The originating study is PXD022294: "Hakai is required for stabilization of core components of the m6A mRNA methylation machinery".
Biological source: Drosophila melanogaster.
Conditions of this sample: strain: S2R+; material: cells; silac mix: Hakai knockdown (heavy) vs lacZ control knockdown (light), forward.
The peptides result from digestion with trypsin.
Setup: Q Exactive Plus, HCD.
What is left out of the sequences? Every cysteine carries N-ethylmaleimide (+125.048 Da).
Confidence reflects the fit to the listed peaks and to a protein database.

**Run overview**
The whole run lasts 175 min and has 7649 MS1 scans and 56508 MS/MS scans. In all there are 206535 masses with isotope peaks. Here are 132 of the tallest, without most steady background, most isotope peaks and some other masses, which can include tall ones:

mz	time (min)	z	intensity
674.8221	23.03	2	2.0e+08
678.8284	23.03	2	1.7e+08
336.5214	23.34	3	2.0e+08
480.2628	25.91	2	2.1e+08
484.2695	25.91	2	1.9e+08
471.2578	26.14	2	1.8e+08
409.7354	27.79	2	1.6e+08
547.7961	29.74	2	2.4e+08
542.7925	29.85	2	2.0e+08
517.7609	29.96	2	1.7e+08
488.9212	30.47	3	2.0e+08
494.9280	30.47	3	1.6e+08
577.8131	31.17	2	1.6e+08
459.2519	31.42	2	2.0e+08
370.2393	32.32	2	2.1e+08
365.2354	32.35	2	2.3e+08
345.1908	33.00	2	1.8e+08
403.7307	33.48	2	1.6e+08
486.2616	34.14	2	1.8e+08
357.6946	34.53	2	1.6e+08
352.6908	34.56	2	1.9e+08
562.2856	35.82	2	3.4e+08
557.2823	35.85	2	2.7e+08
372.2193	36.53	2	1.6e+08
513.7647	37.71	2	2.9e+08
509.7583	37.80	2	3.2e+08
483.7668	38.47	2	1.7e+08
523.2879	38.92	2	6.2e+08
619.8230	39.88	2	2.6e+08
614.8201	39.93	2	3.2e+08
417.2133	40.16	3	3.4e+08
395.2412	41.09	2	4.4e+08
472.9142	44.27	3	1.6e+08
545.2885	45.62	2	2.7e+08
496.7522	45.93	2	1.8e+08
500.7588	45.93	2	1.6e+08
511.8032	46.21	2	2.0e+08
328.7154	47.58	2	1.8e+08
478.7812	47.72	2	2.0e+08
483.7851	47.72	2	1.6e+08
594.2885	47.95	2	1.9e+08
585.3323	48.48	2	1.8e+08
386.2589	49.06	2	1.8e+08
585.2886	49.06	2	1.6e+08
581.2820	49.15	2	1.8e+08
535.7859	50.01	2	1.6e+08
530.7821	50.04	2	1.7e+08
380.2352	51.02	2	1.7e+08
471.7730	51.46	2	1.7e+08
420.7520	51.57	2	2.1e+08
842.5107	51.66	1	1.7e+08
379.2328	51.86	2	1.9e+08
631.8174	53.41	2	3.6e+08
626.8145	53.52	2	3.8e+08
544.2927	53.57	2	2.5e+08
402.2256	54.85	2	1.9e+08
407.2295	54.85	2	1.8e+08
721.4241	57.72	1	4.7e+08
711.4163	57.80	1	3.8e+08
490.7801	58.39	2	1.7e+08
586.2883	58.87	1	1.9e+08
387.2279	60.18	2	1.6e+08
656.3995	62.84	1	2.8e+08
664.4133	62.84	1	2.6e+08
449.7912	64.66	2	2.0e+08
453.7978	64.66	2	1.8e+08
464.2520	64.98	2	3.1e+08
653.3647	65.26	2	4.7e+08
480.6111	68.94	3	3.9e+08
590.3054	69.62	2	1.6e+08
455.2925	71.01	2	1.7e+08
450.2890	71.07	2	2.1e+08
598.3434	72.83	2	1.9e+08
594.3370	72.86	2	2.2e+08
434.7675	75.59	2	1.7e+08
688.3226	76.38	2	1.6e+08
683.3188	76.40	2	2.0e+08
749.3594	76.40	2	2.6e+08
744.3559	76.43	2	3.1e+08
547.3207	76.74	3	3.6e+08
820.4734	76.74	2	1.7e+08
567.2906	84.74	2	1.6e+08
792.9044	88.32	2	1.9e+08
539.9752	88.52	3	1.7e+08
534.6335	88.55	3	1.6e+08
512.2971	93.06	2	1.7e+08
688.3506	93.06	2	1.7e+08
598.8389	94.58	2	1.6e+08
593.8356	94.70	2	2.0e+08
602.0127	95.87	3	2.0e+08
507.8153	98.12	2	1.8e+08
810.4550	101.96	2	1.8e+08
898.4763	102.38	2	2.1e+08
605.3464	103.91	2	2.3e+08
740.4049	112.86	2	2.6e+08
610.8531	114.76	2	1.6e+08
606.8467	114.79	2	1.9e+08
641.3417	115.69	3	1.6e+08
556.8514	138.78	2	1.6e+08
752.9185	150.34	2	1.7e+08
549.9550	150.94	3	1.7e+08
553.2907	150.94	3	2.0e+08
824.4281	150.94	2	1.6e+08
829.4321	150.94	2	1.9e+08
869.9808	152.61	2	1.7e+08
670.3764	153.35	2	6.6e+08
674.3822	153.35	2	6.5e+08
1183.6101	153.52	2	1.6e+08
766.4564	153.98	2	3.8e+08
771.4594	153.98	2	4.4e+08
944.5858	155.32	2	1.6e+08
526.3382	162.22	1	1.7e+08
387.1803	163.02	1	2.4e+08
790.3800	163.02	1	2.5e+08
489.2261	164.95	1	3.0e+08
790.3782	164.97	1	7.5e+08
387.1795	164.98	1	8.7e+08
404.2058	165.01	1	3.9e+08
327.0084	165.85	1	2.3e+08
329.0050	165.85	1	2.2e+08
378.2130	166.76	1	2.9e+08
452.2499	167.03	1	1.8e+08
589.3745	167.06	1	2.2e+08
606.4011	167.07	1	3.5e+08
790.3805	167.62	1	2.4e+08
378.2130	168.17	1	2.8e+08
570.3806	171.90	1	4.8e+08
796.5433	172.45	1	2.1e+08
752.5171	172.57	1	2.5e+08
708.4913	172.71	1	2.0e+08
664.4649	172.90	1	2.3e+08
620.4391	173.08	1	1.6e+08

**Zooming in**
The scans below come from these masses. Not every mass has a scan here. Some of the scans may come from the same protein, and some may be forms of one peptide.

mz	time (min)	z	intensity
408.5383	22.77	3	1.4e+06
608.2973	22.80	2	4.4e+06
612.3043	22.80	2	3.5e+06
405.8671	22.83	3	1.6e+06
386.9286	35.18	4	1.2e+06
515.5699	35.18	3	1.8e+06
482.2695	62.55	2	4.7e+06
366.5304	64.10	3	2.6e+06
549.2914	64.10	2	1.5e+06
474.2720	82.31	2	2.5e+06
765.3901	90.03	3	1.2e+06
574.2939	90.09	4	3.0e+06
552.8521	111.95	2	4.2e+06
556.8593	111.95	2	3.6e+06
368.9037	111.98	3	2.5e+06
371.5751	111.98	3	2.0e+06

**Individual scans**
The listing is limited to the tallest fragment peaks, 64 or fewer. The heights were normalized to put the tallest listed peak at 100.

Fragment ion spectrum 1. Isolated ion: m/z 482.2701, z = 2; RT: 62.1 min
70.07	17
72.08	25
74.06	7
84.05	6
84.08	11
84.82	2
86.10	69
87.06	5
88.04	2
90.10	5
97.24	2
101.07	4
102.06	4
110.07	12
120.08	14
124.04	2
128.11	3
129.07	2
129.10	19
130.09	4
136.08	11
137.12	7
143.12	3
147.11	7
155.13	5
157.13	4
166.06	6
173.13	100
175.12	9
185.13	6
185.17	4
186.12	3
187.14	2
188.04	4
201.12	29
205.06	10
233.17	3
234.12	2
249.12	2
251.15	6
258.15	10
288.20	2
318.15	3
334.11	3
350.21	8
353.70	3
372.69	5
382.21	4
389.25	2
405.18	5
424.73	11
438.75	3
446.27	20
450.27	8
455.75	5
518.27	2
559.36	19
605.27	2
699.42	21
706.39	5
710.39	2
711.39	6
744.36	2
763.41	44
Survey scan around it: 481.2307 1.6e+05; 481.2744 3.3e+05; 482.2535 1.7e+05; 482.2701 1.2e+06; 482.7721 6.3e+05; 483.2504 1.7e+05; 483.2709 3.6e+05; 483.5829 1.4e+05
Peak assignments: 175.12: y1 | 288.20: y2 | 389.25: y3 | 446.27: y4 | 559.36: y5 | 706.39: y6 | 353.70: y6(2+) | 763.41: y7 | 382.21: y7(2+) | 438.75: y8(2+) | 201.12: b2 | 258.15: b3 | 405.18: b4 | 518.27: b5 | 699.42: y7-CH4SO | 350.21: y7-CH4SO(2+) | 173.13: a2 | 450.27: precursor-CH4SO(2+) | 205.06: int. GM(+15.99) | 318.15: int. LGM(+15.99) | 74.06: Imm-T | 86.10: Imm-L/I
Sequences that fit:
* SLGM(+15.99)LGTIR - secure
From: Nedd8-activating enzyme E1 regulatory subunit (APP-BP1, Q9VTE9)

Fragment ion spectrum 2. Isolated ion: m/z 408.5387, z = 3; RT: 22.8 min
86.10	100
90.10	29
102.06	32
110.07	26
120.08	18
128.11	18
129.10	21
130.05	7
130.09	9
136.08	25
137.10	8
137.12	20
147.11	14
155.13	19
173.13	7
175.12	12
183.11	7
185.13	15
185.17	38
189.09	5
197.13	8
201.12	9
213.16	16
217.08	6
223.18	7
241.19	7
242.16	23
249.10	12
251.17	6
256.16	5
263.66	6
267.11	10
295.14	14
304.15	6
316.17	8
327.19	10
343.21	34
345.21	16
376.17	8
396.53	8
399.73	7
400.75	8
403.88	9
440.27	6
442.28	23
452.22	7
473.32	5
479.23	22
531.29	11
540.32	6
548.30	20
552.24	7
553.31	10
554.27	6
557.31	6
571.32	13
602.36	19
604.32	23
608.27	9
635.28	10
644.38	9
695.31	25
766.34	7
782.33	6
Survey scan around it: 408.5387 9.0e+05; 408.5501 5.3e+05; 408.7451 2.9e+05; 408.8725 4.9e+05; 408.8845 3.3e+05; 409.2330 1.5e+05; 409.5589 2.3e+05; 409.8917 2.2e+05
Peak assignments: 155.13: y1 | 242.16: y2 | 343.21: y3 | 442.28: y4 | 571.32: y5 | 267.11: b2 | 552.24: b5 | 782.33: b7 | 137.12: y1-H2O | 553.31: y5-H2O | 249.10: b2-H2O | 635.28: b6-H2O | 102.06: a1 | 86.10: Imm-L/I | 110.07: Imm-H
Sequences that fit:
* EHLDGTEVTSK(+8.01) - secure
From: Nedd8-activating enzyme E1 regulatory subunit (APP-BP1, Q9VTE9)

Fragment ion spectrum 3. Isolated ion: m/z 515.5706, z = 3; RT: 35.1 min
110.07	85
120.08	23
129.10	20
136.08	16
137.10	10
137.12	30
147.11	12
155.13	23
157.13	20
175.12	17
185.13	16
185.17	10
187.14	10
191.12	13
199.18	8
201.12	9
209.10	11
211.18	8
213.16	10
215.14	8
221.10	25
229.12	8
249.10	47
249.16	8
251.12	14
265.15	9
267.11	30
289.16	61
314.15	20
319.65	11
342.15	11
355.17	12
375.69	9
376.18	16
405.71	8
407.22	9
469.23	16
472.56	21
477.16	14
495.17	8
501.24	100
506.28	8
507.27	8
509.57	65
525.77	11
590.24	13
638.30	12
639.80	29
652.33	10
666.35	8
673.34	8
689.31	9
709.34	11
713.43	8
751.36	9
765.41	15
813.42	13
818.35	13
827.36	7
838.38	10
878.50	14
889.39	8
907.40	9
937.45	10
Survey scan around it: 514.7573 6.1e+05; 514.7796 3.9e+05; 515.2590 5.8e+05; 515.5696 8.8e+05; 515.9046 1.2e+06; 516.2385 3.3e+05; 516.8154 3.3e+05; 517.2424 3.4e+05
Peak assignments: 175.12: y1 | 289.16: y2 | 501.24: y4 | 251.12: y4(2+) | 638.30: y5 | 319.65: y5(2+) | 709.34: y6 | 355.17: y6(2+) | 838.38: y7 | 937.45: y8 | 469.23: y8(2+) | 525.77: y9(2+) | 639.80: y10(2+) | 472.56: y11(3+) | 267.11: b2 | 495.17: b3 | 907.40: b7 | 249.10: b2-H2O | 477.16: b3-H2O | 590.24: b4-H2O | 689.31: b5-H2O | 818.35: b6-H2O | 889.39: b7-H2O | 509.57: precursor-H2O(3+) | 185.17: int. IV-CO | 201.12: int. VE-CO | 209.10: int. AH | 213.16: int. IV | 229.12: int. VE | 314.15: int. CI-CO | 342.15: int. CI | 110.07: Imm-H
Sequences that fit:
* EHCIVEAHPDNR - secure
From: Nedd8-activating enzyme E1 regulatory subunit (APP-BP1, Q9VTE9)

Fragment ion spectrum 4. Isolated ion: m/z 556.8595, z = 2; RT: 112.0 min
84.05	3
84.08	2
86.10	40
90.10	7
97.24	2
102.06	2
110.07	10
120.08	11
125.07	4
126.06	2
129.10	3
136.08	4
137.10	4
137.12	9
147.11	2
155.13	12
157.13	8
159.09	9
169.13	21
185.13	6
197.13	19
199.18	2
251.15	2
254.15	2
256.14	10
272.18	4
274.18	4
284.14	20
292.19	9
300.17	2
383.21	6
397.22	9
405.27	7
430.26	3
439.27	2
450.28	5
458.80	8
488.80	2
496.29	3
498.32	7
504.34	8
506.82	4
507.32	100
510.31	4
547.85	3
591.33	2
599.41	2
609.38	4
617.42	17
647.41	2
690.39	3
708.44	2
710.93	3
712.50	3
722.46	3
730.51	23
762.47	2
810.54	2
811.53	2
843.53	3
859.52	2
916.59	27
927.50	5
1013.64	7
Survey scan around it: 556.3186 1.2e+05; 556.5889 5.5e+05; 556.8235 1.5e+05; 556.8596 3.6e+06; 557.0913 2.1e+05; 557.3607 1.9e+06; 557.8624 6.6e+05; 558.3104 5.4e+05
Peak assignments: 155.13: y1 | 292.19: y2 | 405.27: y3 | 504.34: y4 | 617.42: y5 | 730.51: y6 | 916.59: y7 | 458.80: y7(2+) | 1013.64: y8 | 507.32: y8(2+) | 197.13: b2 | 383.21: b3 | 496.29: b4 | 609.38: b5 | 708.44: b6 | 137.12: y1-H2O | 274.18: y2-H2O | 450.28: y7-NH3(2+) | 169.13: a2 | 547.85: precursor-H2O(2+) | 251.15: int. LH | 256.14: int. PW-CO | 272.18: int. WL-CO | 284.14: int. PW | 300.17: int. WL | 397.22: int. PWL | 510.31: int. PWLL | 722.46: int. PWLLVL | 86.10: Imm-L/I | 110.07: Imm-H | 159.09: Imm-W
Sequences that fit:
* VPWLLVLHK(+8.01) - secure
From: Nedd8-activating enzyme E1 regulatory subunit (APP-BP1, Q9VTE9)

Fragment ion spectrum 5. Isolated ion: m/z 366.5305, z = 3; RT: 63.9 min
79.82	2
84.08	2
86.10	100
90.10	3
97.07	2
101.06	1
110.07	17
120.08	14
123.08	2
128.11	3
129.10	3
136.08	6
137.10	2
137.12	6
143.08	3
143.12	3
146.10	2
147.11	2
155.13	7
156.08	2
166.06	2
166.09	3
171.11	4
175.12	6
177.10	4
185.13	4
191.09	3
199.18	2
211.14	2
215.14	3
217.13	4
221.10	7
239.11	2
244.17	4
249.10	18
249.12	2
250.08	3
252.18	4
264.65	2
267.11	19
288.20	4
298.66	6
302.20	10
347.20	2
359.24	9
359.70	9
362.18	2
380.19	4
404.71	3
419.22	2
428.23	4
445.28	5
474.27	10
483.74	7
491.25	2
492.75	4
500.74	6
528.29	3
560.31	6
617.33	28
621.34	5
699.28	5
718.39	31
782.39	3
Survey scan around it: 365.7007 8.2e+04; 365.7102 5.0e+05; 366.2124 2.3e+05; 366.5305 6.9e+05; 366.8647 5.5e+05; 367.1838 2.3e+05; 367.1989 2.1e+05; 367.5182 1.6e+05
Peak assignments: 175.12: y1 | 288.20: y2 | 359.24: y3 | 474.27: y4 | 621.34: y5 | 718.39: y6 | 359.70: y6(2+) | 428.23: y7(2+) | 492.75: y8(2+) | 380.19: b3 | 419.22: y7-H2O(2+) | 483.74: y8-H2O(2+) | 362.18: b3-H2O | 215.14: a2 | 185.13: int. AL | 239.11: int. EH-CO | 249.10: int. EH-H2O | 267.11: int. EH | 86.10: Imm-L/I | 110.07: Imm-H | 120.08: Imm-F
Sequences that fit:
* LEHPFDALR - secure
From: Nedd8-activating enzyme E1 regulatory subunit (APP-BP1, Q9VTE9)

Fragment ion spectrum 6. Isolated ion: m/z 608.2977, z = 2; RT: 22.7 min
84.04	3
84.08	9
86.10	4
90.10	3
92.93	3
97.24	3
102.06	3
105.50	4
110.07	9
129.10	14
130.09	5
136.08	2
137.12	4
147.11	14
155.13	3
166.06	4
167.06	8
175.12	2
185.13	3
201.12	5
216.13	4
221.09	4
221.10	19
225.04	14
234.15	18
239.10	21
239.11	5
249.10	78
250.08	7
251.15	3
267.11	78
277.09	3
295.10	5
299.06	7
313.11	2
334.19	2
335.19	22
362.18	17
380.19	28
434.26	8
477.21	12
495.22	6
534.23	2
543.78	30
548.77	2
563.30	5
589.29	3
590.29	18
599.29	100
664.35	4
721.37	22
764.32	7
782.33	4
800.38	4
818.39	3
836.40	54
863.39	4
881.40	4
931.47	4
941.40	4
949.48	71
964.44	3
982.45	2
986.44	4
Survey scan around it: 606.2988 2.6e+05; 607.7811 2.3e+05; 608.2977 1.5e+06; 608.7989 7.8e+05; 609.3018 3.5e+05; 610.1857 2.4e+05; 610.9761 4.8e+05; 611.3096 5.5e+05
Relative to scan 2, this peptide measures about 8.01 Da lighter. The peaks in common include scan 2's b2 and b7. Moved by the same mass: scan 2's y1 to 147.11, y2 to 234.15, y3 to 335.19, y4 to 434.26, y5 to 563.30.
Peak assignments: 147.11: y1 | 234.15: y2 | 335.19: y3 | 434.26: y4 | 563.30: y5 | 664.35: y6 | 721.37: y7 | 836.40: y8 | 949.48: y9 | 543.78: y10(2+) | 267.11: b2 | 380.19: b3 | 495.22: b4 | 782.33: b7 | 881.40: b8 | 982.45: b9 | 129.10: y1-H2O | 130.09: y1-NH3 | 216.13: y2-H2O | 818.39: y8-H2O | 931.47: y9-H2O | 249.10: b2-H2O | 362.18: b3-H2O | 477.21: b4-H2O | 534.23: b5-H2O | 764.32: b7-H2O | 863.39: b8-H2O | 964.44: b9-H2O | 102.06: a1 | 239.11: a2 | 599.29: precursor-H2O(2+) | 201.12: int. VT | 251.15: int. HL | 84.04: Imm-E-H2O | 84.08: Imm-K-NH3 | 86.10: Imm-L/I | 110.07: Imm-H
Sequences that fit:
* EHLDGTEVTSK - secure
From: Nedd8-activating enzyme E1 regulatory subunit (APP-BP1, Q9VTE9)

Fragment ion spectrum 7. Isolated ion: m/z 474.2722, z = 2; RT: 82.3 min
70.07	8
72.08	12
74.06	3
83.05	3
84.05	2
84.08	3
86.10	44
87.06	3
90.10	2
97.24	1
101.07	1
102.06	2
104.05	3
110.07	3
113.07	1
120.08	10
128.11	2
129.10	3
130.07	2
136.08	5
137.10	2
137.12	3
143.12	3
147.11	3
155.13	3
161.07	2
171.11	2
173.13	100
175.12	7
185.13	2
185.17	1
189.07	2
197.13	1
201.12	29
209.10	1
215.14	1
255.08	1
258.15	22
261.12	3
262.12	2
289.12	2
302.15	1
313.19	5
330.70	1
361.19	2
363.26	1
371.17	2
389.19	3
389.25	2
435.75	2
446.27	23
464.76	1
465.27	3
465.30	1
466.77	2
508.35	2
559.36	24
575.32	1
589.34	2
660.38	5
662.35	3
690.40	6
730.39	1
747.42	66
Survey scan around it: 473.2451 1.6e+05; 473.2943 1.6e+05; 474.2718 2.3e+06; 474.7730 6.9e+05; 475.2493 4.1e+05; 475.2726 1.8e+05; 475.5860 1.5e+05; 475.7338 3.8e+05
Against scan 1, the neutral mass is about 16.00 Da lighter. Recurring here: that scan's b2, b3, y1, y3, y4 and y5. Shifted by that mass: that scan's b4 to 389.19, y6 to 690.40, y7 to 747.42.
Peak assignments: 175.12: y1 | 389.25: y3 | 446.27: y4 | 559.36: y5 | 690.40: y6 | 747.42: y7 | 201.12: b2 | 258.15: b3 | 389.19: b4 | 730.39: y7-NH3 | 371.17: b4-H2O | 173.13: a2 | 361.19: a4 | 465.27: precursor-H2O(2+) | 143.12: int. LG-CO | 161.07: int. GM-CO | 171.11: int. LG | 189.07: int. GM | 197.13: int. TI-H2O | 215.14: int. TI | 302.15: int. LGM | 74.06: Imm-T | 86.10: Imm-L/I | 104.05: Imm-M
Sequences that fit:
* SLGMLGTIR - secure
From: Nedd8-activating enzyme E1 regulatory subunit (APP-BP1, Q9VTE9)

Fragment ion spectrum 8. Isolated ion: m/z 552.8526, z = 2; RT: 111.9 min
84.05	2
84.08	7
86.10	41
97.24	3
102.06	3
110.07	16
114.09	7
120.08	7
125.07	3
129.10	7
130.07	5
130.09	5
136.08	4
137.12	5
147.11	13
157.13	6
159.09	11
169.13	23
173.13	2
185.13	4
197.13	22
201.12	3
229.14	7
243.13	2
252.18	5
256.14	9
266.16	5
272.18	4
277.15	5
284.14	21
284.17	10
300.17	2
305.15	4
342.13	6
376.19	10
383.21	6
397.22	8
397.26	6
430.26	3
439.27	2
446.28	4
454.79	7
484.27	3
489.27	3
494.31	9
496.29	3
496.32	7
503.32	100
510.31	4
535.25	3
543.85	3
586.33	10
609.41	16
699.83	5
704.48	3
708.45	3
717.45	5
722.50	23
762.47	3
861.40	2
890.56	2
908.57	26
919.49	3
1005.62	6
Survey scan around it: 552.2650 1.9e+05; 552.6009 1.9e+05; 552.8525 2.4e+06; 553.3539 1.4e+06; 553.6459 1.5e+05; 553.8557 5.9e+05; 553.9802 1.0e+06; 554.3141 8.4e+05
Relative to scan 4, the neutral mass is about 8.01 Da lighter. The peaks in common include that scan's b2, b3, b4 and b6. Shifted by that mass: that scan's y1 to 147.11, y2 to 284.17, y3 to 397.26, y4 to 496.32, y5 to 609.41.
Peak assignments: 147.11: y1 | 284.17: y2 | 397.26: y3 | 496.32: y4 | 609.41: y5 | 722.50: y6 | 908.57: y7 | 454.79: y7(2+) | 1005.62: y8 | 503.32: y8(2+) | 197.13: b2 | 383.21: b3 | 496.29: b4 | 708.45: b6 | 129.10: y1-H2O | 130.09: y1-NH3 | 266.16: y2-H2O | 446.28: y7-NH3(2+) | 169.13: a2 | 543.85: precursor-H2O(2+) | 256.14: int. PW-CO | 272.18: int. WL-CO | 284.14: int. PW | 300.17: int. WL | 397.22: int. PWL | 510.31: int. PWLL | 84.08: Imm-K-NH3 | 86.10: Imm-L/I | 110.07: Imm-H | 159.09: Imm-W
Sequences that fit:
* VPWLLVLHK - secure
From: Nedd8-activating enzyme E1 regulatory subunit (APP-BP1, Q9VTE9)

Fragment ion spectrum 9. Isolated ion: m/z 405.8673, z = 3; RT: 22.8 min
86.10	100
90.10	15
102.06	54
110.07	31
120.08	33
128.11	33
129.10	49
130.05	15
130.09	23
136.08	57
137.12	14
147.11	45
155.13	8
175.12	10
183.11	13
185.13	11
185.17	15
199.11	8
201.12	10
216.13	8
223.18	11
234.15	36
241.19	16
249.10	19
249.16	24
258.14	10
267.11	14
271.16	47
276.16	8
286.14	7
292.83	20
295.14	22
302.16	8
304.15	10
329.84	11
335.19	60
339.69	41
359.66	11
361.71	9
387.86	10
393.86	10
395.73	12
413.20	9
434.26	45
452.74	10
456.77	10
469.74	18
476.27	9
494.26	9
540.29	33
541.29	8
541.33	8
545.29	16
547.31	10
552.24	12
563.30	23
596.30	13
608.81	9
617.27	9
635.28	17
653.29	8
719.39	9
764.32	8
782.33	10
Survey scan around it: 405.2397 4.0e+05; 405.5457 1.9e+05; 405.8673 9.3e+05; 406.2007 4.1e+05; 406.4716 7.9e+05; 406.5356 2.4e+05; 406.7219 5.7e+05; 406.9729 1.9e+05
The same neutral mass as scan 6, at another charge and at about the same time. Shared peaks include scan 6's b2, b7, y1, y2, y3, y4 and y5.
Peak assignments: 147.11: y1 | 234.15: y2 | 335.19: y3 | 434.26: y4 | 563.30: y5 | 267.11: b2 | 552.24: b5 | 653.29: b6 | 782.33: b7 | 129.10: y1-H2O | 130.09: y1-NH3 | 216.13: y2-H2O | 545.29: y5-H2O | 249.10: b2-H2O | 635.28: b6-H2O | 764.32: b7-H2O | 102.06: a1 | 183.11: int. VT-H2O | 201.12: int. VT | 86.10: Imm-L/I | 110.07: Imm-H
Sequences that fit:
* EHLDGTEVTSK - secure
From: Nedd8-activating enzyme E1 regulatory subunit (APP-BP1, Q9VTE9)

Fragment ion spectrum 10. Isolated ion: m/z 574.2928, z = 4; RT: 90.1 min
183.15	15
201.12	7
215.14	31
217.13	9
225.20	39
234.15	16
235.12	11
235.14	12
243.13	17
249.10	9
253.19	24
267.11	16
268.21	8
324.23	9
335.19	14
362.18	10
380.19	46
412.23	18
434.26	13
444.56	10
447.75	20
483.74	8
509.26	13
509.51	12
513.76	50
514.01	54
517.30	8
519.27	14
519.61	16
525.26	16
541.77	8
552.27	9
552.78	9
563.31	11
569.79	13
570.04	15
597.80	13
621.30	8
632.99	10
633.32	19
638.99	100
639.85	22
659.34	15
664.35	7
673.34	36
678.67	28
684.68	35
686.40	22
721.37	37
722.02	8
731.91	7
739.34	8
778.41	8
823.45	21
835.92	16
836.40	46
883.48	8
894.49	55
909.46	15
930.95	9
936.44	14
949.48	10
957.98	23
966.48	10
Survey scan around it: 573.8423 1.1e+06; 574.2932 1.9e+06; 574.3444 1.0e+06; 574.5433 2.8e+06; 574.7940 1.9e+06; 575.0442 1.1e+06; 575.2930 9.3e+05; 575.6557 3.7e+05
Compared with scan 6, this peptide measures about 1078.56 Da heavier. Recurring here: that scan's y2, y3, y4, y5, y6, y7, y8 and y9.
Peak assignments: 234.15: y2 | 335.19: y3 | 434.26: y4 | 563.31: y5 | 664.35: y6 | 721.37: y7 | 836.40: y8 | 949.48: y9 | 778.41: y14(2+) | 519.27: y14(3+) | 835.92: y15(2+) | 909.46: y16(2+) | 957.98: y17(2+) | 638.99: y17(3+) | 684.68: y18(3+) | 513.76: y18(4+) | 243.13: b2 | 380.19: b3 | 739.34: b6 | 673.34: b11(2+) | 525.26: b13(3+) | 930.95: b16(2+) | 362.18: b3-H2O | 215.14: a2 | 569.79: precursor-H2O(4+) | 570.04: precursor-NH3(4+) | 201.12: int. VT | 235.12: int. HP | 249.10: int. EH-H2O | 267.11: int. EH | 514.01: y18(4+) iso1 | 519.61: y14(3+) iso1
Sequences that fit:
* LEHPFDALREHLDGTEVTSK - secure
From: Nedd8-activating enzyme E1 regulatory subunit (APP-BP1, Q9VTE9)

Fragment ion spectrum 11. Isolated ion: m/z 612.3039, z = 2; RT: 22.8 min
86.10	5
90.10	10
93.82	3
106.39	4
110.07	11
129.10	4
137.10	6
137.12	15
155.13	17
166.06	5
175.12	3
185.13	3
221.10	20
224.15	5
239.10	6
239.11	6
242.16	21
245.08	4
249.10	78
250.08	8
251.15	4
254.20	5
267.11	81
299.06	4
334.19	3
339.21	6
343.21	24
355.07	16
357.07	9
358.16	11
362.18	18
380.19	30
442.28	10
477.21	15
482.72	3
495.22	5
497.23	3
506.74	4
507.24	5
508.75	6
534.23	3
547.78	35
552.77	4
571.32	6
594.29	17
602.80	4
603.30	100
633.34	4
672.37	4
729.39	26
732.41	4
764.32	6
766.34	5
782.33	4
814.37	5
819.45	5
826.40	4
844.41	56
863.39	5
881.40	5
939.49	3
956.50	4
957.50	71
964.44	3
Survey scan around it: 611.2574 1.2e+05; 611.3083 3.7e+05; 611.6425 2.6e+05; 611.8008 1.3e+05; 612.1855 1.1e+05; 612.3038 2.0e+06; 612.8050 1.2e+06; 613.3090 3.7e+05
The same neutral mass as scan 2, in a different charge state and at about the same time. Shared peaks include scan 2's b2, b7, y1, y2, y3, y4 and y5.
Peak assignments: 155.13: y1 | 242.16: y2 | 343.21: y3 | 442.28: y4 | 571.32: y5 | 672.37: y6 | 729.39: y7 | 844.41: y8 | 957.50: y9 | 547.78: y10(2+) | 267.11: b2 | 380.19: b3 | 495.22: b4 | 782.33: b7 | 881.40: b8 | 137.12: y1-H2O | 224.15: y2-H2O | 826.40: y8-H2O | 939.49: y9-H2O | 249.10: b2-H2O | 362.18: b3-H2O | 477.21: b4-H2O | 534.23: b5-H2O | 764.32: b7-H2O | 863.39: b8-H2O | 964.44: b9-H2O | 482.72: b9-H2O(2+) | 239.11: a2 | 603.30: precursor-H2O(2+) | 251.15: int. HL | 86.10: Imm-L/I | 110.07: Imm-H
Sequences that fit:
* EHLDGTEVTSK(+8.01) - secure
From: Nedd8-activating enzyme E1 regulatory subunit (APP-BP1, Q9VTE9)

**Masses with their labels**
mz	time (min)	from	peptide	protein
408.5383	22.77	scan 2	EHLDGTEVTSK(+8.01)	APP-BP1
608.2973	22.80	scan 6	EHLDGTEVTSK	APP-BP1
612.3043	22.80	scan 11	EHLDGTEVTSK(+8.01)	APP-BP1
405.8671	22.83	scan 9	EHLDGTEVTSK	APP-BP1
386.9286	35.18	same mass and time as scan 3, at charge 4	EHCIVEAHPDNR	APP-BP1
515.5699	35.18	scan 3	EHCIVEAHPDNR	APP-BP1
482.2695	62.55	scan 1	SLGM(+15.99)LGTIR	APP-BP1
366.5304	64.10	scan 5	LEHPFDALR	APP-BP1
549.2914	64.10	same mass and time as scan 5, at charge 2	LEHPFDALR	APP-BP1
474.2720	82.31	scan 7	SLGMLGTIR	APP-BP1
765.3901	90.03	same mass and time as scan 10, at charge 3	LEHPFDALREHLDGTEVTSK	APP-BP1
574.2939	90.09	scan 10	LEHPFDALREHLDGTEVTSK	APP-BP1
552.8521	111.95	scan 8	VPWLLVLHK	APP-BP1
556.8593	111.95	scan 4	VPWLLVLHK(+8.01)	APP-BP1
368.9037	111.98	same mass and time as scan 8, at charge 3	VPWLLVLHK	APP-BP1
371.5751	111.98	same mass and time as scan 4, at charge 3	VPWLLVLHK(+8.01)	APP-BP1

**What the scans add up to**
- Scans 1, 2, 3, 4, 5, 6, 7, 8, 9, 10 and 11: 6 peptides of Nedd8-activating enzyme E1 regulatory subunit (APP-BP1, Q9VTE9). These scans cover residues 160-168, 173-184 and 190-218 of its 524 residues.